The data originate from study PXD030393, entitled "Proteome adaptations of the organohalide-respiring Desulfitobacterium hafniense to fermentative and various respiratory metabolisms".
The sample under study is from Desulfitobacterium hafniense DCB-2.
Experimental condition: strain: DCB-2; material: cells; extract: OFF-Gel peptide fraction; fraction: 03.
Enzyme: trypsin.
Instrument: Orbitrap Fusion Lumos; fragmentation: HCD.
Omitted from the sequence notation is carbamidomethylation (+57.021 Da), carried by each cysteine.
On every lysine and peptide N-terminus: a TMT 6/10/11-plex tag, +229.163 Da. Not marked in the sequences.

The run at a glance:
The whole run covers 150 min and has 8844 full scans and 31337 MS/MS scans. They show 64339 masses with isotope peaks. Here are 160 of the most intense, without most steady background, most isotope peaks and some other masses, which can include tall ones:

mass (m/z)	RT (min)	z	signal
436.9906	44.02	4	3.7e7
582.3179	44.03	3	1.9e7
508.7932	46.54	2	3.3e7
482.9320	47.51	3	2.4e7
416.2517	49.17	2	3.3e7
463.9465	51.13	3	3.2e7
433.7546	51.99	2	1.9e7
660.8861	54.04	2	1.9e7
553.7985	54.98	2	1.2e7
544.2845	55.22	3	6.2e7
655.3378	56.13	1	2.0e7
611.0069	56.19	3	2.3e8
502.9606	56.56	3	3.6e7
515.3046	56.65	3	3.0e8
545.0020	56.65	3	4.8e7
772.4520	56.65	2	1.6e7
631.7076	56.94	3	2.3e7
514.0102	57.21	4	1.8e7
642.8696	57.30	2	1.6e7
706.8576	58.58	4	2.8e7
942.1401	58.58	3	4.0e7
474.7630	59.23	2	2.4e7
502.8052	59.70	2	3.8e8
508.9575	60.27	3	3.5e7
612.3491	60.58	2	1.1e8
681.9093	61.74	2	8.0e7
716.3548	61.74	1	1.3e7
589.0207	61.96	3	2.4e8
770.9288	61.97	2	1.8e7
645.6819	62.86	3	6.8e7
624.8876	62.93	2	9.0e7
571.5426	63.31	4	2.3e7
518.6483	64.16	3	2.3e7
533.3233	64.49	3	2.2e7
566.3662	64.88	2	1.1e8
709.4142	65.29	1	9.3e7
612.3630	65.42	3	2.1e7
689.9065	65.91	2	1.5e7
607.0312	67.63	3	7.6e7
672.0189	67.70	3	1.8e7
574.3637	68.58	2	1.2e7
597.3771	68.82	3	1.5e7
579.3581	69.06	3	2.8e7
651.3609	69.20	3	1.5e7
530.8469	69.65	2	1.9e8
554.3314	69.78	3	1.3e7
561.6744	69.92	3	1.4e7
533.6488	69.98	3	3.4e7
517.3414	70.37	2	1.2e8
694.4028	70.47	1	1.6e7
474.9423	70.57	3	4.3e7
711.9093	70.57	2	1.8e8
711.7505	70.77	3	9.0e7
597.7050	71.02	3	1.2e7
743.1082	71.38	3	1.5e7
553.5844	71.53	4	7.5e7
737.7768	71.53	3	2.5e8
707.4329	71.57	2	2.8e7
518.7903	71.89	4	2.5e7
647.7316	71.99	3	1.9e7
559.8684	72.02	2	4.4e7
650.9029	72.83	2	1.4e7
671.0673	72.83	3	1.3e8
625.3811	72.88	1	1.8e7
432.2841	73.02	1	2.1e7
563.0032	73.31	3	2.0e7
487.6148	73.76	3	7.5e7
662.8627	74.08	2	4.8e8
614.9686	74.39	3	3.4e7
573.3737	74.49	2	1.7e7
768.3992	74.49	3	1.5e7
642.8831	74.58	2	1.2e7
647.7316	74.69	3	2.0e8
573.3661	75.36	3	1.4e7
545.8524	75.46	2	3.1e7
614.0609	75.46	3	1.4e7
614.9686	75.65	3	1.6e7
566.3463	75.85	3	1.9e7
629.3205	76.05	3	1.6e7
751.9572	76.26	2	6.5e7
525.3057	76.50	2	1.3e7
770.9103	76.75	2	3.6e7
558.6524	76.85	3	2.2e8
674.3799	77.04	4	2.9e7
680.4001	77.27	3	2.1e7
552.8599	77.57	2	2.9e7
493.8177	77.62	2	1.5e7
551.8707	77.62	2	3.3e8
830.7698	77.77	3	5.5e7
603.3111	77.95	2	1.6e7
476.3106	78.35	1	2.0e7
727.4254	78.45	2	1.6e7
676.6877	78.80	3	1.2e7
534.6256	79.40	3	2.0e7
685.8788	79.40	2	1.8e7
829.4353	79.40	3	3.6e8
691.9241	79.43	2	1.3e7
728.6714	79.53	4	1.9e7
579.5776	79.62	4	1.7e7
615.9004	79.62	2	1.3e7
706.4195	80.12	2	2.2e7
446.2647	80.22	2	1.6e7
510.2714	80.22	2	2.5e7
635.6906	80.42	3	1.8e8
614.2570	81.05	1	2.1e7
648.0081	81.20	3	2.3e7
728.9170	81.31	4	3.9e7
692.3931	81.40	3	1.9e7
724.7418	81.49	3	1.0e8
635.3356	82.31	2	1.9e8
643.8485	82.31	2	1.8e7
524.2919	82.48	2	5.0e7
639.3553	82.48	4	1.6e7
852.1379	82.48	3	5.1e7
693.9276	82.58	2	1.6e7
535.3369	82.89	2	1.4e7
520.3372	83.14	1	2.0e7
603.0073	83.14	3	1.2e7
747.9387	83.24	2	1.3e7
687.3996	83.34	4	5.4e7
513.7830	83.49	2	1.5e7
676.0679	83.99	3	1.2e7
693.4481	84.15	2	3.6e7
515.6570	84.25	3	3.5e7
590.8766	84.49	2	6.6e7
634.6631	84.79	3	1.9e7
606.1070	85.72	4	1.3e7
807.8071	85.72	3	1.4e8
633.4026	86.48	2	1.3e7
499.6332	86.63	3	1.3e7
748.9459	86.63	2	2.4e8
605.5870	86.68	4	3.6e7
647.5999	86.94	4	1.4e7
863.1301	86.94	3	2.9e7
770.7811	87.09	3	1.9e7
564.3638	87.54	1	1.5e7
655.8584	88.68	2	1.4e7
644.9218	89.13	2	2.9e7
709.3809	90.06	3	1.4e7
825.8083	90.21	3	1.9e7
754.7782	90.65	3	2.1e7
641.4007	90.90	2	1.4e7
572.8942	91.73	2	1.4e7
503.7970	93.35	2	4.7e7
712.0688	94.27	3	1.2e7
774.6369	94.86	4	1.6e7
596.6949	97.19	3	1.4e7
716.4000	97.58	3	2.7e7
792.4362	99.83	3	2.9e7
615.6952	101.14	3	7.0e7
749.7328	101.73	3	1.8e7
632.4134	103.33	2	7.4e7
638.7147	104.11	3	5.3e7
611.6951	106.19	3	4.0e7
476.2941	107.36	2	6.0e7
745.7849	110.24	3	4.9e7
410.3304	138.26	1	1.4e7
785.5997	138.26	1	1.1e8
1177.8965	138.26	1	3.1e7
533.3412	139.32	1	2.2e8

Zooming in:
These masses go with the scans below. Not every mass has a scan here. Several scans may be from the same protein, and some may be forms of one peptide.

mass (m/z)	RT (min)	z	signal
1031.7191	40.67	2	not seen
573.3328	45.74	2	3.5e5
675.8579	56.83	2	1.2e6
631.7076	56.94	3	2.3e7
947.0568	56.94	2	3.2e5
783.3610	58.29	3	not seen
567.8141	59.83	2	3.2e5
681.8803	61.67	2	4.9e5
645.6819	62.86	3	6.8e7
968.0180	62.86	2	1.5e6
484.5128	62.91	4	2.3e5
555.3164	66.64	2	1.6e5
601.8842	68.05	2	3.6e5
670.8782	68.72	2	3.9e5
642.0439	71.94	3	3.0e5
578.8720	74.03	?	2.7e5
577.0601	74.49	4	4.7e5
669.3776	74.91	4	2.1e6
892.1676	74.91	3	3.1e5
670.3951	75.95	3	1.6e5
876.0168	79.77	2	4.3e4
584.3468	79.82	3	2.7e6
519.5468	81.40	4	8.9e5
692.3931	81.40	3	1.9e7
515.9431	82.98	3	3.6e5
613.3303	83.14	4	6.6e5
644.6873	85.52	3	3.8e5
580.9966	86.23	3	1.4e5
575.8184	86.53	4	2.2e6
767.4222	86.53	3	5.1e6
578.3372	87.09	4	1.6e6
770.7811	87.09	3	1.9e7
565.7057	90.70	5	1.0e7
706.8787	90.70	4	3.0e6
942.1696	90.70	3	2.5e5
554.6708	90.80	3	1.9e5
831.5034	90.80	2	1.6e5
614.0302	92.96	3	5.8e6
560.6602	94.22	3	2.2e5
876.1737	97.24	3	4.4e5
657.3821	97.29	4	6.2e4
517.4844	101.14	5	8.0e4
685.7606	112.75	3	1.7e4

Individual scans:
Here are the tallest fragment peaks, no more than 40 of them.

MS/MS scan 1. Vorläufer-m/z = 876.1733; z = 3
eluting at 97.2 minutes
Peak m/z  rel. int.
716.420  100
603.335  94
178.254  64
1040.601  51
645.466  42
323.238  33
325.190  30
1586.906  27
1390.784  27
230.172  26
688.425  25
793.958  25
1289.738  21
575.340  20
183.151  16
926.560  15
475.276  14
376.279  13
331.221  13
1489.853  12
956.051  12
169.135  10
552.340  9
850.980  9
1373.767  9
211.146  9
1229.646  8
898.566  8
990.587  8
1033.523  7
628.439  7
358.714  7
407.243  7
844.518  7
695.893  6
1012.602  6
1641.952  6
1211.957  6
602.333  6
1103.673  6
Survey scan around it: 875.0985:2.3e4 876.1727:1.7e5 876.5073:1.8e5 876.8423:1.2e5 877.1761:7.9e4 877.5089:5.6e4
Potential peptides: {"TSGQLPLNPVTGELETDIRK": "secure, 99%"}
Protein: Endoribonuclease L-PSP (Dhaf_1323, B8G261)
Assigned peaks: LP-CO internal 183.15; LP internal 211.15; whole tag 230.17; y3²⁺ 323.24; PLN internal 325.19; b1 331.22; y1 376.28; b3 475.28; y7²⁺ 552.34; a4 575.34; b4 603.34; y3-NH3 628.44; y3 645.47; a5 688.43; y10²⁺ 695.89; b5 716.42; y12²⁺ 793.96; y5-NH3 844.52; y13²⁺ 850.98; a7 898.57; b7 926.56; y15²⁺ 956.05; y6 990.59; y16²⁺ 1012.60; b8 1040.60; y7 1103.67; y9 1289.74; y10-NH3 1373.77; y10 1390.78; y11 1489.85; y12 1586.91

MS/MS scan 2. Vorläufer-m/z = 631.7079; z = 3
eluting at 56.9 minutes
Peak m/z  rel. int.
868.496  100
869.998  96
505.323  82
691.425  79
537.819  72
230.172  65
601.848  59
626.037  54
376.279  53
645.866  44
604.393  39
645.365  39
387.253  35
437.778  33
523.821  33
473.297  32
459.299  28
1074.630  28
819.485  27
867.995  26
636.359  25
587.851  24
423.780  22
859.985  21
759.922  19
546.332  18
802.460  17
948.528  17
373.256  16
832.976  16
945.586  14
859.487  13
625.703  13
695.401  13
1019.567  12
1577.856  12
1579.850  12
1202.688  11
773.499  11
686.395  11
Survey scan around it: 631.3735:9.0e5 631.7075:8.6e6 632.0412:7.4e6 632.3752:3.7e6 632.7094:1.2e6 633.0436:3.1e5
Potential peptides: {"KGETAEQSVEK": "secure, 99%"}
Protein: Prokaryotic membrane lipoprotein lipid attachment site profile (Dhaf_2969, B8FYR9)
Assigned peaks: whole tag 230.17; y1 376.28; b3²⁺ 387.25; b4²⁺ 437.78; b5²⁺ 473.30; y2 505.32; b6²⁺ 537.82; b7²⁺ 601.85; y3 604.39; parent-H2O³⁺ 625.70; parent-NH3³⁺ 626.04; b8-H2O²⁺ 636.36; b8²⁺ 645.37; b8²⁺ iso1 645.87; y4 691.43; b3 773.50; y5-NH3 802.46; y5 819.49; b5 945.59; y6 948.53; y7 1019.57; b6 1074.63; b7 1202.69

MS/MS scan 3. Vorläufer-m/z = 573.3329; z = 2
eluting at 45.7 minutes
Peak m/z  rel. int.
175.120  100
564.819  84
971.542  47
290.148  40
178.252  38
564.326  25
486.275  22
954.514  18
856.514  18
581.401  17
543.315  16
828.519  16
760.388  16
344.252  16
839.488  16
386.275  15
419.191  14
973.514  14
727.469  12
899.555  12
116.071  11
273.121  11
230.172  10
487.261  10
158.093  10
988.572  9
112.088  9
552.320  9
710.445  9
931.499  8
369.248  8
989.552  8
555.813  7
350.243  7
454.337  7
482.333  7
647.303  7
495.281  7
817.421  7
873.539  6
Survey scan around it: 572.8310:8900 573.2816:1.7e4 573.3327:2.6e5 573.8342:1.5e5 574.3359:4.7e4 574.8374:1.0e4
Potential peptides: {"RIVEEDR": "secure, 98%"}
Protein: Radical SAM domain protein (Dhaf_3141, B8G0A3)
Assigned peaks: imm R-NH3 112.09; y1-NH3 158.09; y1 175.12; whole tag 230.17; y2-NH3 273.12; y2 290.15; b1 386.28; y3 419.19; b2-NH3 482.33; b6²⁺ 486.28; parent-H2O²⁺ 564.33; parent-NH3²⁺ 564.82; b3-NH3 581.40; y5 647.30; b4-NH3 710.45; b4 727.47; y6 760.39; a5 828.52; b5-NH3 839.49; b5 856.51; b6-NH3 954.51; b6 971.54

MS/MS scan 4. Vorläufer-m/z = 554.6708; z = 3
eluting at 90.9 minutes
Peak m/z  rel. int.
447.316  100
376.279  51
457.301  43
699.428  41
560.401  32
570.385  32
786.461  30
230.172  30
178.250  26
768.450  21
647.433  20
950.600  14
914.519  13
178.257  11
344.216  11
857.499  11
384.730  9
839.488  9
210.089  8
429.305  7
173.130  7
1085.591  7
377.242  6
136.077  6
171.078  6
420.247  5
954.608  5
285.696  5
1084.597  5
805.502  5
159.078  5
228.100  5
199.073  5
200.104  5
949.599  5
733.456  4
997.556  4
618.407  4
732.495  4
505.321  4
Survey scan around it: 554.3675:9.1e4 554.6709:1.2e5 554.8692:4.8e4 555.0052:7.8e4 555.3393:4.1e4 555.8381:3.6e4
Potential peptides: {"NILESAGTSLAK": "secure, 99%"}
Protein: Endoribonuclease L-PSP (Dhaf_1323, B8G261)
Assigned peaks: SA internal 159.08; whole tag 230.17; b1 344.22; y1 376.28; a2 429.31; y2 447.32; b2 457.30; y3 560.40; b3 570.39; y4 647.43; b4 699.43; b5-H2O 768.45; b5 786.46; y6 805.50; b6-H2O 839.49; b6 857.50; b7 914.52; b8-H2O 997.56; b9-H2O 1084.60; b9-H2O iso1 1085.59

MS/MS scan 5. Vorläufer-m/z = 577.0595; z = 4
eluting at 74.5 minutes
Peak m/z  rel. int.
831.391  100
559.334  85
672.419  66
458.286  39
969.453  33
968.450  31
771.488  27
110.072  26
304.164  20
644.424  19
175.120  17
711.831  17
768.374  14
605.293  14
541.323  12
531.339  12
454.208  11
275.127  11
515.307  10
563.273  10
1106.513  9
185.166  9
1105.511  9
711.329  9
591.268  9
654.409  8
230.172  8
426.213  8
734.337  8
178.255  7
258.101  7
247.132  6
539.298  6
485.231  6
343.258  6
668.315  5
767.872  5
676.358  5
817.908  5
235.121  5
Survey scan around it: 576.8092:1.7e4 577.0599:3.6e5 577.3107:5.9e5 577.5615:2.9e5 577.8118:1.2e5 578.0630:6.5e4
Potential peptides: {"IDTIVISTQHHPEATQ(deam)ER": "probable, 95%"}
Protein: S-adenosylmethionine synthase (metK, B8FSB9)
Assigned peaks: imm H 110.07; y1 175.12; whole tag 230.17; HP internal 235.12; HH-CO internal 247.13; HH internal 275.13; y2 304.16; b1 343.26; STQH internal 454.21; b2 458.29; a3 531.34; b3-H2O 541.32; b3 559.33; y5 605.29; a4 644.42; b4-H2O 654.41; b4 672.42; y12²⁺ 711.33; y6 734.34; y13²⁺ 767.87; b5 771.49; y7 831.39; y8 968.45; y8 iso1 969.45; y9 1105.51; y9 iso1 1106.51

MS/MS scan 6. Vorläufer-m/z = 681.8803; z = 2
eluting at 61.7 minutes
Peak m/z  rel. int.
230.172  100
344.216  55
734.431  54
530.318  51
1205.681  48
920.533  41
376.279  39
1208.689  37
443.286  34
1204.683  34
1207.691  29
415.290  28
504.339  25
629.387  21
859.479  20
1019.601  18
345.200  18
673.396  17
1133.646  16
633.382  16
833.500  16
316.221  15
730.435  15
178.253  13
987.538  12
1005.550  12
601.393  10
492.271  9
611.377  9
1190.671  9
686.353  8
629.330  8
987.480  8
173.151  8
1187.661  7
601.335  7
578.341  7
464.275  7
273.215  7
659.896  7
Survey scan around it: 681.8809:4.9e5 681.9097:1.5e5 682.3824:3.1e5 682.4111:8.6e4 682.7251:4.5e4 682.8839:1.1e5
Potential peptides: {"DFHGVSDK": "secure, 99%"}
Protein: Large ribosomal subunit protein uL5 (rplE, B8G1X8)
Assigned peaks: whole tag 230.17; b1 345.20; y1 376.28; a2 464.28; b2 492.27; y3 578.34; a3 601.34; b3 629.33; b4 686.35; y5 734.43; b7 987.48

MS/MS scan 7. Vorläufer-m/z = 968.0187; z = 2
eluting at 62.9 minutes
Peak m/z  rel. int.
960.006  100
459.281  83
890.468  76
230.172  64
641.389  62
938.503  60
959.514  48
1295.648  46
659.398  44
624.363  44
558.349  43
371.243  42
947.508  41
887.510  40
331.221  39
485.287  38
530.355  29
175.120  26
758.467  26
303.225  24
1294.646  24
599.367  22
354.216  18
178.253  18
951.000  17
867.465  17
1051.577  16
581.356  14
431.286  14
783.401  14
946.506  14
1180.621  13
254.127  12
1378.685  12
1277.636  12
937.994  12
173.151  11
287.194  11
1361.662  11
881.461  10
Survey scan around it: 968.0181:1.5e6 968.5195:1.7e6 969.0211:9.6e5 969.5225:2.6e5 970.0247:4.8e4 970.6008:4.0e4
Potential peptides: {"TQVTVEYEDNRPVR": "secure, 99%"}
Protein: S-adenosylmethionine synthase (metK, B8FSB9)
Assigned peaks: y1 175.12; whole tag 230.17; a1 303.23; b1 331.22; y3-NH3 354.22; y3 371.24; a2 431.29; b2 459.28; a3 530.36; b3 558.35; y5-NH3 624.36; y5 641.39; b4 659.40; b5 758.47; b6 887.51; parent-NH3²⁺ 959.51; b9 1294.65

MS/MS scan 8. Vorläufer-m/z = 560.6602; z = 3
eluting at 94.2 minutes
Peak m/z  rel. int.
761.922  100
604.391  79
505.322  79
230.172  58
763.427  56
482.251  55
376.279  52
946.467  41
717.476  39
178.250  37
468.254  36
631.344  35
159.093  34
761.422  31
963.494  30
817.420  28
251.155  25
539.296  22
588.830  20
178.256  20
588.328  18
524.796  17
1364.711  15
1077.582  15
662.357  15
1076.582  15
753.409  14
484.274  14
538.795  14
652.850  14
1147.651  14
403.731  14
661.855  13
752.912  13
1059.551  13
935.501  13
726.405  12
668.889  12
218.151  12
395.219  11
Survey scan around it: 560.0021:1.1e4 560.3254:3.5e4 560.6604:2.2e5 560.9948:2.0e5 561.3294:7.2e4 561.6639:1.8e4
Potential peptides: {"DRFWEIVEK": "secure, 99%"}
Protein: Acetyl-coenzyme A synthetase (acsA, B8FTY5)
Assigned peaks: imm W 159.09; whole tag 230.17; b2²⁺ 251.16; y1 376.28; b5²⁺ 482.25; b2-NH3 484.27; y2 505.32; b6²⁺ 538.80; b7²⁺ 588.33; b7²⁺ iso1 588.83; y3 604.39; b3-NH3 631.34; b8²⁺ 652.85; y4 717.48; b4-NH3 817.42; a5 935.50; b5-NH3 946.47; b5 963.49; b6-NH3 1059.55; b6 1076.58; b6 iso1 1077.58

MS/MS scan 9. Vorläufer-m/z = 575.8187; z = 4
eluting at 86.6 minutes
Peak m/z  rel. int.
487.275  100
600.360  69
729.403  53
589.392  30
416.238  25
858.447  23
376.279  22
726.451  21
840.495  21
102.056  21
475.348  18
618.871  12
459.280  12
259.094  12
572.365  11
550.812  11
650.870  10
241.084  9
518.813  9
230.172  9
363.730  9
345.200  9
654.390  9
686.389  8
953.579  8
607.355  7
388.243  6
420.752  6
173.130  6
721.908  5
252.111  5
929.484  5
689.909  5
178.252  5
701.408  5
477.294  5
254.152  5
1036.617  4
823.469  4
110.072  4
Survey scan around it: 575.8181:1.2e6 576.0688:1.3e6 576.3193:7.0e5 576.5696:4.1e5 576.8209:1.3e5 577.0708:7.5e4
Potential peptides: {"DAAIEEAASLM(ox)INHNVK": "secure, 99%"}
Protein: Putative signal transduction protein with CBS domains (Dhaf_1032, B8FZL8)
Assigned peaks: imm E 102.06; imm H 110.07; whole tag 230.17; EE-H2O internal 241.08; NH internal 252.11; EE internal 259.09; b1 345.20; y4²⁺ 363.73; y1 376.28; a2 388.24; b2 416.24; y5²⁺ 420.75; a3 459.28; y2 475.35; y6²⁺ 477.29; b3 487.28; y7-CH4SO²⁺ 518.81; y7²⁺ 550.81; y3-NH3 572.37; y3 589.39; b4 600.36; y8²⁺ 607.36; y9-CH4SO²⁺ 618.87; y9²⁺ 650.87; y10-CH4SO²⁺ 654.39; y10²⁺ 686.39; y11-CH4SO²⁺ 689.91; a5 701.41; y11²⁺ 721.91; y4 726.45; b5 729.40; y5-NH3 823.47; y5 840.50; b6 858.45; b7 929.48; y6 953.58; y7-CH4SO 1036.62

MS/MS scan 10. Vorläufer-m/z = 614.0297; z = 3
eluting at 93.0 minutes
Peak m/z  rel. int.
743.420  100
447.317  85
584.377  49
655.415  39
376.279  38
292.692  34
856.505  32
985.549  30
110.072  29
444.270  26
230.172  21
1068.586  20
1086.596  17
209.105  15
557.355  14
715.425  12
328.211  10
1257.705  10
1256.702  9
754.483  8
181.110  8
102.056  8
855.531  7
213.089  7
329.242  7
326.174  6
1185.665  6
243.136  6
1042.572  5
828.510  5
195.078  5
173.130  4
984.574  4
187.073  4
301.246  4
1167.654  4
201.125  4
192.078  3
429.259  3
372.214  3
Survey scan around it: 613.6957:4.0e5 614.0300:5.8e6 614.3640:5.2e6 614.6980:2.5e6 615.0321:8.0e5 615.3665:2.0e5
Potential peptides: {"VDIGEIETVAHAK": "secure, 99%"}
Protein: CoA-substrate-specific enzyme activase (Dhaf_2933, B8FYN3)
Assigned peaks: imm E 102.06; imm H 110.07; TV-CO internal 173.13; AH-CO internal 181.11; GE internal 187.07; TV internal 201.13; AH internal 209.11; whole tag 230.17; EI internal 243.14; y3²⁺ 292.69; a1 301.25; y4²⁺ 328.21; b1 329.24; y1 376.28; b2 444.27; y2 447.32; b3 557.36; y3 584.38; y4 655.42; a5 715.43; b5 743.42; y5 754.48; a6 828.51; y6 855.53; b6 856.51; y7 984.57; b7 985.55; b8-H2O 1068.59; b8 1086.60; b9-H2O 1167.65; b9 1185.67; b10 1256.70; b10 iso1 1257.71

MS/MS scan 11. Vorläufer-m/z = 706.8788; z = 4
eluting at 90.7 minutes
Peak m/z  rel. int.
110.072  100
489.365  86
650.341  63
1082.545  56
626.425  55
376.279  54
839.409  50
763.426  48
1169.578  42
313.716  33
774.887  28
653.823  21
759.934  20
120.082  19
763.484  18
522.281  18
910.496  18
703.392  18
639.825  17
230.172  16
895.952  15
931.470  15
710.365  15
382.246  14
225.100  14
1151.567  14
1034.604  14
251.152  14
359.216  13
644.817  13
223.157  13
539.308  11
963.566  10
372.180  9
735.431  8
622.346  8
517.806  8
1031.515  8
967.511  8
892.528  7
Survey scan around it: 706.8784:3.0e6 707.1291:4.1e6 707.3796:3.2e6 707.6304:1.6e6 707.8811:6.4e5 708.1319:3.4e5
Potential peptides: {"EYQIFGDSHLEEIAAEHHLK": "secure, 99%"}
Protein: Iron-sulfur cluster carrier protein (Dhaf_1985, B8FRB0)
Assigned peaks: imm H 110.07; imm F 120.08; HL-CO internal 223.16; SH internal 225.10; whole tag 230.17; HL internal 251.15; y3²⁺ 313.72; b1 359.22; LEE internal 372.18; y1 376.28; y4²⁺ 382.25; y2 489.37; y7²⁺ 517.81; b2 522.28; a3 622.35; y3 626.43; b9-H2O²⁺ 644.82; b3 650.34; b9²⁺ 653.82; y10²⁺ 703.39; b10²⁺ 710.37; a4 735.43; y11²⁺ 759.93; b4 763.43; y4 763.48; b11²⁺ 774.89; b12²⁺ 839.41; y5 892.53; b13²⁺ 895.95; b5 910.50; b14²⁺ 931.47; y6 963.57; b6 967.51; b16²⁺ 1031.52; y7 1034.60; b7 1082.55; b8-H2O 1151.57; b8 1169.58

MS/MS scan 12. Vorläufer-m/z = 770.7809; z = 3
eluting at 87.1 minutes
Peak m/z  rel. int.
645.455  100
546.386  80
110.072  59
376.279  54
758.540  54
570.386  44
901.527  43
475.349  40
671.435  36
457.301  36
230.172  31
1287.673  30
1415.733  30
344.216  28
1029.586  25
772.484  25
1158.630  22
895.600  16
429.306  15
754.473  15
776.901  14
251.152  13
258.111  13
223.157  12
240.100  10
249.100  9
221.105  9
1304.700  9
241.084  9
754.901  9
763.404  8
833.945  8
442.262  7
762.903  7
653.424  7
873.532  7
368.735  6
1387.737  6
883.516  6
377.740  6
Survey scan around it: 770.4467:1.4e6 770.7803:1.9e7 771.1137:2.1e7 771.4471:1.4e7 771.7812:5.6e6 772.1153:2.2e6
Potential peptides: {"NILTTEQEEQHLVAVK": "secure, 99%"}
Protein: Putative formate dehydrogenase formation protein FdhE (Dhaf_4268, B8FUK3)
Assigned peaks: imm H 110.07; HL-CO internal 223.16; whole tag 230.17; EQ-H2O internal 240.10; HL internal 251.15; EQ internal 258.11; b1 344.22; y1 376.28; a2 429.31; b2 457.30; y2 475.35; y3 546.39; b3 570.39; y4 645.46; b4-H2O 653.42; b4 671.44; b5-H2O 754.47; y5 758.54; b5 772.48; b11²⁺ 776.90; a6 873.53; b6-H2O 883.52; y6 895.60; b6 901.53; b7 1029.59; b8 1158.63; b9 1287.67; a10 1387.74; b10 1415.73

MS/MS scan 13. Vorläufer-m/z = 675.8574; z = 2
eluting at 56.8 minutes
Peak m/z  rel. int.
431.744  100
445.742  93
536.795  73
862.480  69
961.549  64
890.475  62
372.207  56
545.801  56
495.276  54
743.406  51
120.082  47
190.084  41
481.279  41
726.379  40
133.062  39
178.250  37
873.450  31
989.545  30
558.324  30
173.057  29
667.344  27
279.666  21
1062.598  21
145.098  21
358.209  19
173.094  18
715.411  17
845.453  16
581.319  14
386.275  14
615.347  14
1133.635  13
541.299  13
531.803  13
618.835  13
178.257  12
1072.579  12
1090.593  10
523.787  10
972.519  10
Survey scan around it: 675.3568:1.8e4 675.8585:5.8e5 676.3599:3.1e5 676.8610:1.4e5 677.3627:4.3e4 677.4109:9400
Potential peptides: {"RGDGQFVTAGN": "secure, 99%"}
Protein: Large ribosomal subunit protein bL27 (rpmA, B8FUS1)
Assigned peaks: imm F 120.08; y1 133.06; TA-CO internal 145.10; y2-NH3 173.06; TA internal 173.09; y2 190.08; b5²⁺ 372.21; b1 386.28; b6²⁺ 445.74; b7²⁺ 495.28; b8-H2O²⁺ 536.80; b3-NH3 541.30; b8²⁺ 545.80; b3 558.32; b9²⁺ 581.32; b4 615.35; parent-NH3²⁺ 667.34; a5 715.41; b5-NH3 726.38; b5 743.41; a6 862.48; b6-NH3 873.45; b6 890.48; a7 961.55; b7-NH3 972.52; b7 989.55; a8 1062.60; b8-H2O 1072.58; b8 1090.59

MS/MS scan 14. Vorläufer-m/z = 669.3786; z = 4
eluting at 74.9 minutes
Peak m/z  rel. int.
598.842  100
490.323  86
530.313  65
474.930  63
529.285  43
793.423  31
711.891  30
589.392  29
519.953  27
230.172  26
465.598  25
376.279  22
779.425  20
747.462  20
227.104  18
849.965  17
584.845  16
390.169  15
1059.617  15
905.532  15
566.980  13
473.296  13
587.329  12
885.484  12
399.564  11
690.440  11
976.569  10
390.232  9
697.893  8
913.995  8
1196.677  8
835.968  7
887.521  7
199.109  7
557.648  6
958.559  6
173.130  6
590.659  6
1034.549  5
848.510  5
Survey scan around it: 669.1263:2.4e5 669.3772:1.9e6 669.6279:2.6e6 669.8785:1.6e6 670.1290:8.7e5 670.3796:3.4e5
Potential peptides: {"EIDKDHPEYLAGTGTVNK": "secure, 99%"}
Protein: Penicillin-binding protein 1A (Dhaf_0235, B8G0N4)
Assigned peaks: PE-CO internal 199.11; PE internal 227.10; whole tag 230.17; y1 376.28; PEY internal 390.17; b6³⁺ 399.56; y2-NH3 473.30; b8³⁺ 474.93; y2 490.32; b9³⁺ 529.29; b5²⁺ 530.31; b10³⁺ 566.98; b3 587.33; y3 589.39; b11³⁺ 590.66; b6²⁺ 598.84; y4 690.44; b8²⁺ 711.89; y5 747.46; b9²⁺ 793.42; y6 848.51; b10²⁺ 849.97; b11²⁺ 885.48; y7-H2O 887.52; y7 905.53; b12²⁺ 914.00; y8-H2O 958.56; y8 976.57; b15-H2O²⁺ 1034.55; b5 1059.62; b6 1196.68

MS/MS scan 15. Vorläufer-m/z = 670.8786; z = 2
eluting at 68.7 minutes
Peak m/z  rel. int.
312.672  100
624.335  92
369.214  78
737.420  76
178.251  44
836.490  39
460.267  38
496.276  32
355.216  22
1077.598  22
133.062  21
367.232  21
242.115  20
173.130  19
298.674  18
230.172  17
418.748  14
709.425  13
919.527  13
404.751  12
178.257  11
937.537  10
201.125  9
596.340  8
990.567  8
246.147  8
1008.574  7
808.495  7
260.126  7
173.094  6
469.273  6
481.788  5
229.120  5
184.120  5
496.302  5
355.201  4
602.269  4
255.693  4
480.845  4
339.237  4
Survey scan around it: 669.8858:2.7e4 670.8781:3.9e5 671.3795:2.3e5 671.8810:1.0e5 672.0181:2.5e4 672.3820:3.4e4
Potential peptides: {"HEQLVTASIN": "secure, 99%"}
Protein: Ferritin (Dhaf_2260, B8FST0)
Assigned peaks: y1 133.06; TA internal 173.09; VT-CO internal 173.13; VT internal 201.13; y2-NH3 229.12; whole tag 230.17; TAS-H2O internal 242.12; y2 246.15; TAS internal 260.13; a1 339.24; b1 367.23; b5²⁺ 418.75; b6-H2O²⁺ 460.27; b6²⁺ 469.27; b2 496.28; a3 596.34; b3 624.34; a4 709.43; b4 737.42; a5 808.50; b5 836.49; b6-H2O 919.53; b6 937.54; b7-H2O 990.57; b7 1008.57; b8-H2O 1077.60

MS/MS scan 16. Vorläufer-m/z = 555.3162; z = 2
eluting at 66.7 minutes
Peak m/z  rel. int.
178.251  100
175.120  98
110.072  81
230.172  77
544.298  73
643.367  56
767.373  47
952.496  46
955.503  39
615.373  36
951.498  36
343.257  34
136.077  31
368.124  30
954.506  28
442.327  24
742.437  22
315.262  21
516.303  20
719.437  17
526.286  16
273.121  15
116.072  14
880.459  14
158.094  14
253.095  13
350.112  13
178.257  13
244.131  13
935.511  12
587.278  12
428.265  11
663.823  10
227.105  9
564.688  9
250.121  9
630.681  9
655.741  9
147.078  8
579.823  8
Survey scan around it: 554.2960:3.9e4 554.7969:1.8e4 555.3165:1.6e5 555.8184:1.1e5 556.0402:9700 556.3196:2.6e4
Potential peptides: {"IVNYTDR": "probable, 85%"}
Protein: Transcriptional regulator, GntR family (Dhaf_1338, B8G276)
Assigned peaks: imm Y 136.08; y1-NH3 158.09; y1 175.12; whole tag 230.17; y2-NH3 273.12; a1 315.26; b1 343.26; b2 442.33; b4 719.44; y6 767.37; b6 935.51

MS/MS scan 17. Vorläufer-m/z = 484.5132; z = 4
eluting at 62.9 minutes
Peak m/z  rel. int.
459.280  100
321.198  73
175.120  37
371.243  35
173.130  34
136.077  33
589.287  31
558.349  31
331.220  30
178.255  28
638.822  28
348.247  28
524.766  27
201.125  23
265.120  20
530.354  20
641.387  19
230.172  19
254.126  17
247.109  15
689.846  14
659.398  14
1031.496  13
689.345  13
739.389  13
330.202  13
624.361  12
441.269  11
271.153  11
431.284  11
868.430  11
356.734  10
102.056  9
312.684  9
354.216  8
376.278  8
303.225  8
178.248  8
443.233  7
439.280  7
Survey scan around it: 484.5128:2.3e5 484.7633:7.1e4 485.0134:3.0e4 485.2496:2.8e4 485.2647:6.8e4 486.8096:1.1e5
The same neutral mass as scan 7, at another charge and at about the same time. Shared peaks include scan 7's b1, b2, b3, b4, y1, y3 and y5.
Potential peptides: {"TQVTVEYEDNRPVR": "secure, 99%"}
Protein: S-adenosylmethionine synthase (metK, B8FSB9)
Assigned peaks: imm E 102.06; imm Y 136.08; VT-CO internal 173.13; y1 175.12; VT internal 201.13; whole tag 230.17; NR internal 271.15; a1 303.23; y5-NH3²⁺ 312.68; y5²⁺ 321.20; b1 331.22; y3-NH3 354.22; y3 371.24; a2 431.28; b2-H2O 441.27; y7²⁺ 443.23; b2 459.28; y8²⁺ 524.77; a3 530.35; b3 558.35; y9²⁺ 589.29; y5-NH3 624.36; y10²⁺ 638.82; y5 641.39; b4 659.40; y11²⁺ 689.35; y11²⁺ iso1 689.85; y6-NH3 739.39; y7-NH3 868.43; y8-NH3 1031.50

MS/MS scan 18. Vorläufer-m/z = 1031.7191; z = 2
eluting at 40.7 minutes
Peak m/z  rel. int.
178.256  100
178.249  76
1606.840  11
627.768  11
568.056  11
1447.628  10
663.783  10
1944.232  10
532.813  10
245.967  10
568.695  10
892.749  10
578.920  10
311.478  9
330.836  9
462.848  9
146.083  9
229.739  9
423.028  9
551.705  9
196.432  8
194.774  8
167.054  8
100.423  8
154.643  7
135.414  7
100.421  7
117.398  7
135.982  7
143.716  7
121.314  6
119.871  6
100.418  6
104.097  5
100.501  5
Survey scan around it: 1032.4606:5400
Potential peptides: unknown

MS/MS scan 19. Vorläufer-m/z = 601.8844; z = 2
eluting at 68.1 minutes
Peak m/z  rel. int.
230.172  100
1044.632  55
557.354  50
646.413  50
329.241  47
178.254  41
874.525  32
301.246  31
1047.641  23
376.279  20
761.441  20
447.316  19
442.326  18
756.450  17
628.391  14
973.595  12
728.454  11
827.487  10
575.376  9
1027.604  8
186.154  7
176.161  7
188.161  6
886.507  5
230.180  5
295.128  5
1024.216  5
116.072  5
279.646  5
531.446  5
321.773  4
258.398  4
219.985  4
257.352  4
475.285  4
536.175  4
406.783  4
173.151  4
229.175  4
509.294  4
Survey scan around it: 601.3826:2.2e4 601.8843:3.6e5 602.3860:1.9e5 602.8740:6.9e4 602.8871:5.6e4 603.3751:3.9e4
Potential peptides: {"VIDAQAK": "secure, 99%"}
Protein: Acetyl-coenzyme A synthetase (acsA, B8FTY5)
Assigned peaks: whole tag 230.17; a1 301.25; b1 329.24; y1 376.28; b2 442.33; y2 447.32; b3 557.35; y3 575.38; b4 628.39; y4 646.41; a5 728.45; b5 756.45; y5 761.44; b6 827.49; y6 874.53

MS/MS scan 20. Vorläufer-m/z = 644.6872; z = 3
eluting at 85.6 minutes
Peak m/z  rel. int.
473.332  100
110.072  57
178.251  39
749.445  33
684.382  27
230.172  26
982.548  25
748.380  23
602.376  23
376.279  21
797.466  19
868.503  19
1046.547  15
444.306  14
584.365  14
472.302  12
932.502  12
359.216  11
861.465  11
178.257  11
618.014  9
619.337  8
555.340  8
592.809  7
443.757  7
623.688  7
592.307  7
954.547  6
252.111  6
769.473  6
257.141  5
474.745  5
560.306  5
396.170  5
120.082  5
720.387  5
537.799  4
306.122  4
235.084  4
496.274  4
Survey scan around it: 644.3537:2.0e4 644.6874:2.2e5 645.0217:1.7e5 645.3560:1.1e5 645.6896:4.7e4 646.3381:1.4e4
Potential peptides: {"EIM(ox)EIANHFEPK": "secure, 99%"}
Protein: DUF1836 domain-containing protein (Dhaf_2901, B8FYK1)
Assigned peaks: imm H 110.07; imm F 120.08; whole tag 230.17; NH internal 252.11; b1 359.22; y1 376.28; y5²⁺ 443.76; a2 444.31; b2 472.30; y2 473.33; b3-CH4SO 555.34; y3-H2O 584.37; b8²⁺ 592.31; b8²⁺ iso1 592.81; y3 602.38; b3 619.34; b4-CH4SO 684.38; a4 720.39; b4 748.38; y4 749.45; b5-CH4SO 797.47; b5 861.47; b6-CH4SO 868.50; b6 932.50; b7-CH4SO 982.55; b7 1046.55

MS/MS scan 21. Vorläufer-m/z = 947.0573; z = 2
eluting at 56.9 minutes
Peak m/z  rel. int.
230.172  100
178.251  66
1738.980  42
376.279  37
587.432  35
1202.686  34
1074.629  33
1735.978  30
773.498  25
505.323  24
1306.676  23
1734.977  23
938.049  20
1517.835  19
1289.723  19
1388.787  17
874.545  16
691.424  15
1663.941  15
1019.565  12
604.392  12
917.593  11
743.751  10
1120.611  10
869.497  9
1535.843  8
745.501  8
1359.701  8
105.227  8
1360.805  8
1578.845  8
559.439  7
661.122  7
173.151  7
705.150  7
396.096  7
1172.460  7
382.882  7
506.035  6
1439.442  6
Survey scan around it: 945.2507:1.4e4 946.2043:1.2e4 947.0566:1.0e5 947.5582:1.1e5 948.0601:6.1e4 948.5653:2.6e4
The same neutral mass as scan 2, in a different charge state and at about the same time. Shared peaks include scan 2's b3, b6, b7, y1, y2, y3, y4 and y7.
Potential peptides: {"KGETAEQSVEK": "secure, 99%"}
Protein: Prokaryotic membrane lipoprotein lipid attachment site profile (Dhaf_2969, B8FYR9)
Assigned peaks: whole tag 230.17; y1 376.28; y2 505.32; a1 559.44; b1 587.43; y3 604.39; y4 691.42; a3 745.50; b3 773.50; b4 874.55; parent-H2O²⁺ 938.05; y7 1019.57; b6 1074.63; y8 1120.61; b7 1202.69; b8 1289.72; y10 1306.68; b9 1388.79; b10 1517.84

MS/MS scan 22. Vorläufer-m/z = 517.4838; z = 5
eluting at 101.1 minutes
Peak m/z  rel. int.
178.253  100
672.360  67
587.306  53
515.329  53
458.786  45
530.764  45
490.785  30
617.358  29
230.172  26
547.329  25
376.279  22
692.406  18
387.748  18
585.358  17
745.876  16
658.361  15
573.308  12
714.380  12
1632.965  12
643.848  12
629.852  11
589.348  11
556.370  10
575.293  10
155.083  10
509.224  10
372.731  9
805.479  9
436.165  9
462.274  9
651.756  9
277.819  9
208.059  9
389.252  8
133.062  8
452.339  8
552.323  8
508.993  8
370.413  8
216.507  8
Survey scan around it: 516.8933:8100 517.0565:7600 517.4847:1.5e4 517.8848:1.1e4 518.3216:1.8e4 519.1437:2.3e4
Potential peptides: {"TDEEARELLGM(ox)LGM(ox)PFRK": "secure, 99%"}
Protein: Large ribosomal subunit protein uL5 (rplE, B8G1X8)
Assigned peaks: whole tag 230.17; y1 376.28; y6-CH4SO²⁺ 458.79; y5²⁺ 462.27; y6²⁺ 490.79; y7-CH4SO²⁺ 515.33; b7²⁺ 530.76; y7²⁺ 547.33; b3 575.29; b8²⁺ 587.31; b9²⁺ 643.85; b10²⁺ 672.36; b11²⁺ 745.88

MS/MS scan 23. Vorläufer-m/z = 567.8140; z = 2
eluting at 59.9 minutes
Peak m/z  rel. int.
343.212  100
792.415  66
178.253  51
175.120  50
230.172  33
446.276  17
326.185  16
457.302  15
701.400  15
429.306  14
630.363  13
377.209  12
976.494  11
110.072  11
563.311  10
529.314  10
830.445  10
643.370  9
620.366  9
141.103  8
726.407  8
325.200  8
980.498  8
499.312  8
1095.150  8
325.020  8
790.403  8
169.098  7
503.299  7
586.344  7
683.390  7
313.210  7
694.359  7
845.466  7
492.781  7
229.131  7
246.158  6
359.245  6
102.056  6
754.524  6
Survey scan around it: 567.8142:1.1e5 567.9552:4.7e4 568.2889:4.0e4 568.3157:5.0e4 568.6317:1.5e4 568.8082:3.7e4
Potential peptides: {"NIYGDPAR": "favoured, 70%"}
Protein: Acetyl-coenzyme A synthetase (acsA, B8FTY5), if the peptide is right
Assigned peaks: PA-CO internal 141.10; PA internal 169.10; y1 175.12; y2-NH3 229.13; whole tag 230.17; y2 246.16; y3-H2O 325.20; y3-NH3 326.19; y3 343.21; a2 429.31; b2 457.30; b3 620.37; b5 792.42
Likely interfering peptide: M(ox)VSSGTEATM(ox)SALR [z=3] - y3 359.25; y4 446.28; b3 563.31; y6 694.36

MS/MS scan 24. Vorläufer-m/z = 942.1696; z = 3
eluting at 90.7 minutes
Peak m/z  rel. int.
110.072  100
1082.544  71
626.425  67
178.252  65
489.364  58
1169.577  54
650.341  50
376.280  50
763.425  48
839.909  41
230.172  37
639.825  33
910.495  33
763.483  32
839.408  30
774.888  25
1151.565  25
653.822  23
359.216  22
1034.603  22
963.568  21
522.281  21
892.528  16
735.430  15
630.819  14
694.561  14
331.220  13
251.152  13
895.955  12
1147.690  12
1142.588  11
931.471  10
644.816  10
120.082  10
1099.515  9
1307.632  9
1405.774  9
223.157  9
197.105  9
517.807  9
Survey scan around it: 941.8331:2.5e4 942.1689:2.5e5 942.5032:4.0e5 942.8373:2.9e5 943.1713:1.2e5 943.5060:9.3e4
The same neutral mass as scan 11, at another charge and at about the same time. The peaks in common include scan 11's y1, y2, y3, y4, y5, y6, y7 and y7²⁺.
Potential peptides: {"EYQIFGDSHLEEIAAEHHLK": "secure, 99%"}
Protein: Iron-sulfur cluster carrier protein (Dhaf_1985, B8FRB0)
Assigned peaks: imm H 110.07; imm F 120.08; HL-CO internal 223.16; whole tag 230.17; HL internal 251.15; a1 331.22; b1 359.22; y1 376.28; y2 489.36; y7²⁺ 517.81; b2 522.28; y3 626.43; b9-H2O²⁺ 644.82; b3 650.34; b9²⁺ 653.82; a4 735.43; b4 763.43; y4 763.48; b11²⁺ 774.89; b12²⁺ 839.41; b12²⁺ iso1 839.91; y5 892.53; b13²⁺ 895.96; b5 910.50; b14²⁺ 931.47; y6 963.57; y7 1034.60; b7 1082.54; y8 1147.69; b8-H2O 1151.57; b8 1169.58; y10 1405.77

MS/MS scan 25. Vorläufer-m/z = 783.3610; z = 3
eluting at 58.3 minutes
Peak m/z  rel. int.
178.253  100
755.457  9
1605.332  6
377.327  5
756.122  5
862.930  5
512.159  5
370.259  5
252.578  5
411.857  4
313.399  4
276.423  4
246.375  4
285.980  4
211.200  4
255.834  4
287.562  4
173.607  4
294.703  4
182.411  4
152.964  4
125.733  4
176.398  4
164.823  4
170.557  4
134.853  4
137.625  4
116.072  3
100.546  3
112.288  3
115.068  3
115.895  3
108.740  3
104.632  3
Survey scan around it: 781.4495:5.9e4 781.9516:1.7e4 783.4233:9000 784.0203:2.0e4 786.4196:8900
Potential peptides: no peptide assigned

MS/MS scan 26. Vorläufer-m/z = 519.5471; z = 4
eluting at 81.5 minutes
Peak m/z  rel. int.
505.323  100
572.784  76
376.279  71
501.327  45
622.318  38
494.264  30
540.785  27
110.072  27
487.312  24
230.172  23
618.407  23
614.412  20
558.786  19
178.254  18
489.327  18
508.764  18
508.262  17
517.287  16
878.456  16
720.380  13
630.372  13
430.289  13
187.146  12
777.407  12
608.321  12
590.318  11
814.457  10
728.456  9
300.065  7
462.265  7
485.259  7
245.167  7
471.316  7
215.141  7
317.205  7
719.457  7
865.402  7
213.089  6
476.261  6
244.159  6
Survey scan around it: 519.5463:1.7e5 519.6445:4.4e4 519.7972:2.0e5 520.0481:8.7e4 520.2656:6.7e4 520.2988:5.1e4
Potential peptides: {"ASEIM(ox)THEVITLEK": "secure, 98%"}
Protein: Putative signal transduction protein with CBS domains (Dhaf_1032, B8FZL8)
Assigned peaks: imm H 110.07; IT-CO internal 187.15; IT internal 215.14; whole tag 230.17; y2-H2O²⁺ 244.16; y1 376.28; y2-H2O 487.31; y2 505.32; b7²⁺ 508.26; b7²⁺ iso1 508.76; b3 517.29; b8²⁺ 572.78; y3 618.41; b9²⁺ 622.32; b4 630.37; y4 719.46; b11-H2O²⁺ 720.38; b5 777.41; b6-CH4SO 814.46; b6 878.46

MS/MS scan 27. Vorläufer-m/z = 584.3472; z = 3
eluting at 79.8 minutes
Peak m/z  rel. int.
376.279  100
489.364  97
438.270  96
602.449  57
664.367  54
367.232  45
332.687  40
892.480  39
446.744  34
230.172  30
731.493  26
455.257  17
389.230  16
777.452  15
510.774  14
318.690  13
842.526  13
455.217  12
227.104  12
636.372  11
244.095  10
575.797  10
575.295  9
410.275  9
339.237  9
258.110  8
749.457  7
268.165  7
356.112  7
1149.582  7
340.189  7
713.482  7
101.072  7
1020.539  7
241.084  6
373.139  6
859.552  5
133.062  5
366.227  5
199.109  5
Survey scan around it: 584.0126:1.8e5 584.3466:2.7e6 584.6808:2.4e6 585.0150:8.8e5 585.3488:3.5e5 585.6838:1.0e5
Potential peptides: {"HAPELDQELIK": "secure, 99%"}
Protein: NMT1/THI5 like domain protein (Dhaf_0878, B8FX55)
Assigned peaks: imm Q 101.07; PE-CO internal 199.11; PE internal 227.10; whole tag 230.17; DQ internal 244.10; QE internal 258.11; b3²⁺ 268.17; b4²⁺ 332.69; a1 339.24; PEL internal 340.19; b1 367.23; DQE internal 373.14; y1 376.28; b5²⁺ 389.23; a2 410.28; b2 438.27; b6²⁺ 446.74; PELD internal 455.22; y2 489.36; b7²⁺ 510.77; b8²⁺ 575.30; b8²⁺ iso1 575.80; y3 602.45; a4 636.37; b4 664.37; y4-H2O 713.48; y4 731.49; a5 749.46; b5 777.45; y5-NH3 842.53; y5 859.55; b6 892.48; b7 1020.54; b8 1149.58

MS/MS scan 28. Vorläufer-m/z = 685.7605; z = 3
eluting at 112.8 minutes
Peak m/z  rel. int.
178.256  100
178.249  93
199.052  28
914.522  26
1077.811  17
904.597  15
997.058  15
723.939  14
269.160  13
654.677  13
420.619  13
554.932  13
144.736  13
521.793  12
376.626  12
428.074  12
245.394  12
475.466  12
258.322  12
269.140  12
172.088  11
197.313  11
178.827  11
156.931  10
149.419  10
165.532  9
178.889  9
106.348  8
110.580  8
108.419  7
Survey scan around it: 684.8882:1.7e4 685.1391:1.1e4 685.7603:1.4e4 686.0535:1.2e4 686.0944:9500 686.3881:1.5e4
Potential peptides: no peptide assigned

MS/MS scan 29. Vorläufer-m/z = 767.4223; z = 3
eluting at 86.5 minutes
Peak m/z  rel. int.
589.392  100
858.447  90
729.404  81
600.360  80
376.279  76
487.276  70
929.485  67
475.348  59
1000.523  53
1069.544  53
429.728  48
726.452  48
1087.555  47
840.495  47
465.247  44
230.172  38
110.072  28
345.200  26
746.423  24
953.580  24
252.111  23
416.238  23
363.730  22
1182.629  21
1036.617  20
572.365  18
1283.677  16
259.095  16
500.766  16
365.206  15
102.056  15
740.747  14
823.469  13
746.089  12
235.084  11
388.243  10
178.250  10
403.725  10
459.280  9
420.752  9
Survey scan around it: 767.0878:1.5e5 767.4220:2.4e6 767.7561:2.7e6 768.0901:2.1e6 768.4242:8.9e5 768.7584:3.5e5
Same neutral mass as scan 9, at another charge and at about the same time. The peaks in common include that scan's y1, y2, y3, y4, y4²⁺, y5, y5²⁺ and y6.
Potential peptides: {"DAAIEEAASLM(ox)INHNVK": "secure, 99%"}
Protein: Putative signal transduction protein with CBS domains (Dhaf_1032, B8FZL8)
Assigned peaks: imm E 102.06; imm H 110.07; whole tag 230.17; NH internal 252.11; EE internal 259.10; b1 345.20; y4²⁺ 363.73; y1 376.28; a2 388.24; b2 416.24; y5²⁺ 420.75; a3 459.28; y2 475.35; b3 487.28; y3-NH3 572.37; y3 589.39; b4 600.36; y4 726.45; b5 729.40; parent-CH4SO³⁺ 746.09; parent-CH4SO³⁺ iso1 746.42; y5-NH3 823.47; y5 840.50; b6 858.45; b7 929.49; y6 953.58; b8 1000.52; y7-CH4SO 1036.62; b9-H2O 1069.54; b9 1087.56; b10-H2O 1182.63; b11-CH4SO 1283.68

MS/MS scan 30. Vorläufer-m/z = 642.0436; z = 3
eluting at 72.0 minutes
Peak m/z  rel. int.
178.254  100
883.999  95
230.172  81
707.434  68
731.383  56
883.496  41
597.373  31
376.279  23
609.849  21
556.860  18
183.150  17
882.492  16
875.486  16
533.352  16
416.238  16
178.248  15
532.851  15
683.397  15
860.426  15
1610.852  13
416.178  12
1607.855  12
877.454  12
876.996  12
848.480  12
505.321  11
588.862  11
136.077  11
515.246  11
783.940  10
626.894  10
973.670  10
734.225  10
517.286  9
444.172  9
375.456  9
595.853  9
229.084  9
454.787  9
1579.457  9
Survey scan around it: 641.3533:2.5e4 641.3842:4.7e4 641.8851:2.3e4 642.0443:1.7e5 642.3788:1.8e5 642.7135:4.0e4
Potential peptides: {"GETVDEKPSFK": "secure, 99%"}
Protein: Abasic site processing protein (Dhaf_1080, B8FZR6)
Assigned peaks: whole tag 230.17; y1 376.28; b2 416.24; b3 517.29; y5²⁺ 532.85; y5²⁺ iso1 533.35; y6-NH3²⁺ 588.86; y6²⁺ 597.37; y4 707.43; b5 731.38; b6 860.43

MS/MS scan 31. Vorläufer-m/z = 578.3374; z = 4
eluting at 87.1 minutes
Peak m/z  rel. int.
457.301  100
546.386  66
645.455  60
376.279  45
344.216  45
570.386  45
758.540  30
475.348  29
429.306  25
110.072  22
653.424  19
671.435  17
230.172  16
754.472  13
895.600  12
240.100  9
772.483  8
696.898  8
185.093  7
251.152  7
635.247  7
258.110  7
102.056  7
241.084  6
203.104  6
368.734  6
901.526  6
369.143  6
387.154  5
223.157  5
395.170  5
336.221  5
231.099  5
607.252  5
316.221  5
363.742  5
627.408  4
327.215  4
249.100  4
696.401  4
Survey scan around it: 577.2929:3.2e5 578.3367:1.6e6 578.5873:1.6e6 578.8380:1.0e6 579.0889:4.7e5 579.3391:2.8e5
Same neutral mass as scan 12, in a different charge state and at about the same time. The peaks in common include scan 12's b5, b6, y1, y2, y3, y4, y5 and y6.
Potential peptides: {"NILTTEQEEQHLVAVK": "secure, 99%"}
Protein: Putative formate dehydrogenase formation protein FdhE (Dhaf_4268, B8FUK3)
Assigned peaks: imm E 102.06; imm H 110.07; TT-H2O internal 185.09; TT internal 203.10; HL-CO internal 223.16; whole tag 230.17; TE internal 231.10; EQ-H2O internal 240.10; HL internal 251.15; EQ internal 258.11; a1 316.22; b1 344.22; EQE-H2O internal 369.14; y1 376.28; EQE internal 387.15; EQH internal 395.17; a2 429.31; b2 457.30; y2 475.35; y3 546.39; b3 570.39; y4 645.46; b4-H2O 653.42; b4 671.44; y10-H2O²⁺ 696.40; y10-NH3²⁺ 696.90; b5-H2O 754.47; y5 758.54; b5 772.48; y6 895.60; b6 901.53

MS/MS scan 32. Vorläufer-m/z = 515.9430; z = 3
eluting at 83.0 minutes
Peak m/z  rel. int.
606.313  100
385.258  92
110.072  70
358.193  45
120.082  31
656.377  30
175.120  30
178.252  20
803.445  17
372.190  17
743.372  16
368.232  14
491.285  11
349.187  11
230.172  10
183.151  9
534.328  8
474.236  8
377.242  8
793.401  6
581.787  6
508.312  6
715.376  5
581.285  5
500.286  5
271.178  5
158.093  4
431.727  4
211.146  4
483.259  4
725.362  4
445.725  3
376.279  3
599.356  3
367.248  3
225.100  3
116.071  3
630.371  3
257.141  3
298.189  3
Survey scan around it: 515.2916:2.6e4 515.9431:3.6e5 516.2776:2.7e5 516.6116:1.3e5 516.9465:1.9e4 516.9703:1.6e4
Potential peptides: {"FNDHFGVDPIR": "secure, 99%"}
Protein: Penicillin-binding protein 1A (Dhaf_0235, B8G0N4)
Assigned peaks: imm H 110.07; imm F 120.08; y1-NH3 158.09; y1 175.12; PI-CO internal 183.15; PI internal 211.15; whole tag 230.17; y2-NH3 271.18; y3-H2O 367.25; y3-NH3 368.23; b4²⁺ 372.19; b1 377.24; y3 385.26; b5²⁺ 445.73; b6²⁺ 474.24; y4-NH3 483.26; b2 491.29; y4 500.29; b8²⁺ 581.29; b8²⁺ iso1 581.79; y5 599.36; b3 606.31; y6 656.38; a4 715.38; b4-H2O 725.36; b4 743.37; y7 803.45

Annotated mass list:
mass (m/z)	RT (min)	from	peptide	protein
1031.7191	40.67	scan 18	not assigned	-
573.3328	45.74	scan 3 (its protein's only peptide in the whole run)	RIVEEDR	Radical SAM domain protein (B8G0A3) (rests on one peptide)
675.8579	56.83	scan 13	RGDGQFVTAGN	rpmA
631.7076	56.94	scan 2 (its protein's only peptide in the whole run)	KGETAEQSVEK	Prokaryotic membrane lipoprotein lipid attachment site profile (B8FYR9) (rests on one peptide)
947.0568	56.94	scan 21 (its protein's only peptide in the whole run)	KGETAEQSVEK	Prokaryotic membrane lipoprotein lipid attachment site profile (B8FYR9) (rests on one peptide)
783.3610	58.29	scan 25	not assigned	-
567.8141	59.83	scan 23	NIYGDPAR (uncertain)	acsA, if the peptide is right
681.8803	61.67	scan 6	DFHGVSDK	rplE
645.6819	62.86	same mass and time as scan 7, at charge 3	TQVTVEYEDNRPVR	metK
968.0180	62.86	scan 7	TQVTVEYEDNRPVR	metK
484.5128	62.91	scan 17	TQVTVEYEDNRPVR	metK
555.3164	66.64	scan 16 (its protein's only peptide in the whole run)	IVNYTDR	Transcriptional regulator, GntR family (B8G276) (rests on one peptide)
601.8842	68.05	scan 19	VIDAQAK	acsA
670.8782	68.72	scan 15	HEQLVTASIN	Ferritin (B8FST0)
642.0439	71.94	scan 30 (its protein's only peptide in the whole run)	GETVDEKPSFK	Abasic site processing protein (B8FZR6) (rests on one peptide)
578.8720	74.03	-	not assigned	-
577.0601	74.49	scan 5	IDTIVISTQHHPEATQ(deam)ER	metK
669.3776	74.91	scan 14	EIDKDHPEYLAGTGTVNK	Penicillin-binding protein 1A (B8G0N4)
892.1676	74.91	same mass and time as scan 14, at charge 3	EIDKDHPEYLAGTGTVNK	Penicillin-binding protein 1A (B8G0N4)
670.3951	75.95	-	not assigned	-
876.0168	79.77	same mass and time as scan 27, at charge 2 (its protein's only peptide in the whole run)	HAPELDQELIK	NMT1/THI5 like domain protein (B8FX55) (rests on one peptide)
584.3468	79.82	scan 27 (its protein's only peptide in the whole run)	HAPELDQELIK	NMT1/THI5 like domain protein (B8FX55) (rests on one peptide)
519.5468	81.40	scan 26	ASEIM(ox)THEVITLEK	Putative signal transduction protein with CBS domains (B8FZL8)
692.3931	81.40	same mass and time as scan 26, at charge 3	ASEIM(ox)THEVITLEK	Putative signal transduction protein with CBS domains (B8FZL8)
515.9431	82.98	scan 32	FNDHFGVDPIR	Penicillin-binding protein 1A (B8G0N4)
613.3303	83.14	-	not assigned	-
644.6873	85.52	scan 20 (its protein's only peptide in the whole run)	EIM(ox)EIANHFEPK	DUF1836 domain-containing protein (B8FYK1) (rests on one peptide)
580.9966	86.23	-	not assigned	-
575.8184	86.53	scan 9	DAAIEEAASLM(ox)INHNVK	Putative signal transduction protein with CBS domains (B8FZL8)
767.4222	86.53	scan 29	DAAIEEAASLM(ox)INHNVK	Putative signal transduction protein with CBS domains (B8FZL8)
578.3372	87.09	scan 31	NILTTEQEEQHLVAVK	Putative formate dehydrogenase formation protein FdhE (B8FUK3)
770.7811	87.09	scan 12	NILTTEQEEQHLVAVK	Putative formate dehydrogenase formation protein FdhE (B8FUK3)
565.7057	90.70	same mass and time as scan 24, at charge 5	EYQIFGDSHLEEIAAEHHLK	Iron-sulfur cluster carrier protein (B8FRB0)
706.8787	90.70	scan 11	EYQIFGDSHLEEIAAEHHLK	Iron-sulfur cluster carrier protein (B8FRB0)
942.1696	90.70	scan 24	EYQIFGDSHLEEIAAEHHLK	Iron-sulfur cluster carrier protein (B8FRB0)
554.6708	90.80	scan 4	NILESAGTSLAK	Endoribonuclease L-PSP (B8G261)
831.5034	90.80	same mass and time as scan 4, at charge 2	NILESAGTSLAK	Endoribonuclease L-PSP (B8G261)
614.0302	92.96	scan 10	VDIGEIETVAHAK	CoA-substrate-specific enzyme activase (B8FYN3)
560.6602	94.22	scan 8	DRFWEIVEK	acsA
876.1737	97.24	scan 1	TSGQLPLNPVTGELETDIRK	Endoribonuclease L-PSP (B8G261)
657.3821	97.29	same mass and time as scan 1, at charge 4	TSGQLPLNPVTGELETDIRK	Endoribonuclease L-PSP (B8G261)
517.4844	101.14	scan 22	TDEEARELLGM(ox)LGM(ox)PFRK	rplE
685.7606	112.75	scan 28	not assigned	-

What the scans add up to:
- Scans 1 and 4: 2 peptides of Endoribonuclease L-PSP (Dhaf_1323, B8G261). These scans cover residues 30-49 and 60-71 of its 126 residues.
- Scans 5, 7 and 17: 2 peptides of S-adenosylmethionine synthase (metK, B8FSB9). These scans cover residues 178-209 of its 396 residues.
- Scans 6 and 22: 2 peptides of Large ribosomal subunit protein uL5 (rplE, B8G1X8). These scans cover residues 113-120 and 162-179 of its 179 residues.
- Scans 8 and 19: 2 peptides of Acetyl-coenzyme A synthetase (acsA, B8FTY5). These scans cover residues 175-181 and 338-346 of its 643 residues. Scan 23 may belong here too.
- Scans 9, 26 and 29: 2 peptides of Putative signal transduction protein with CBS domains (Dhaf_1032, B8FZL8). These scans cover residues 93-123 of its 149 residues.
- Scans 14 and 32: 2 peptides of Penicillin-binding protein 1A (Dhaf_0235, B8G0N4). These scans cover residues 109-119 and 711-728 of its 880 residues.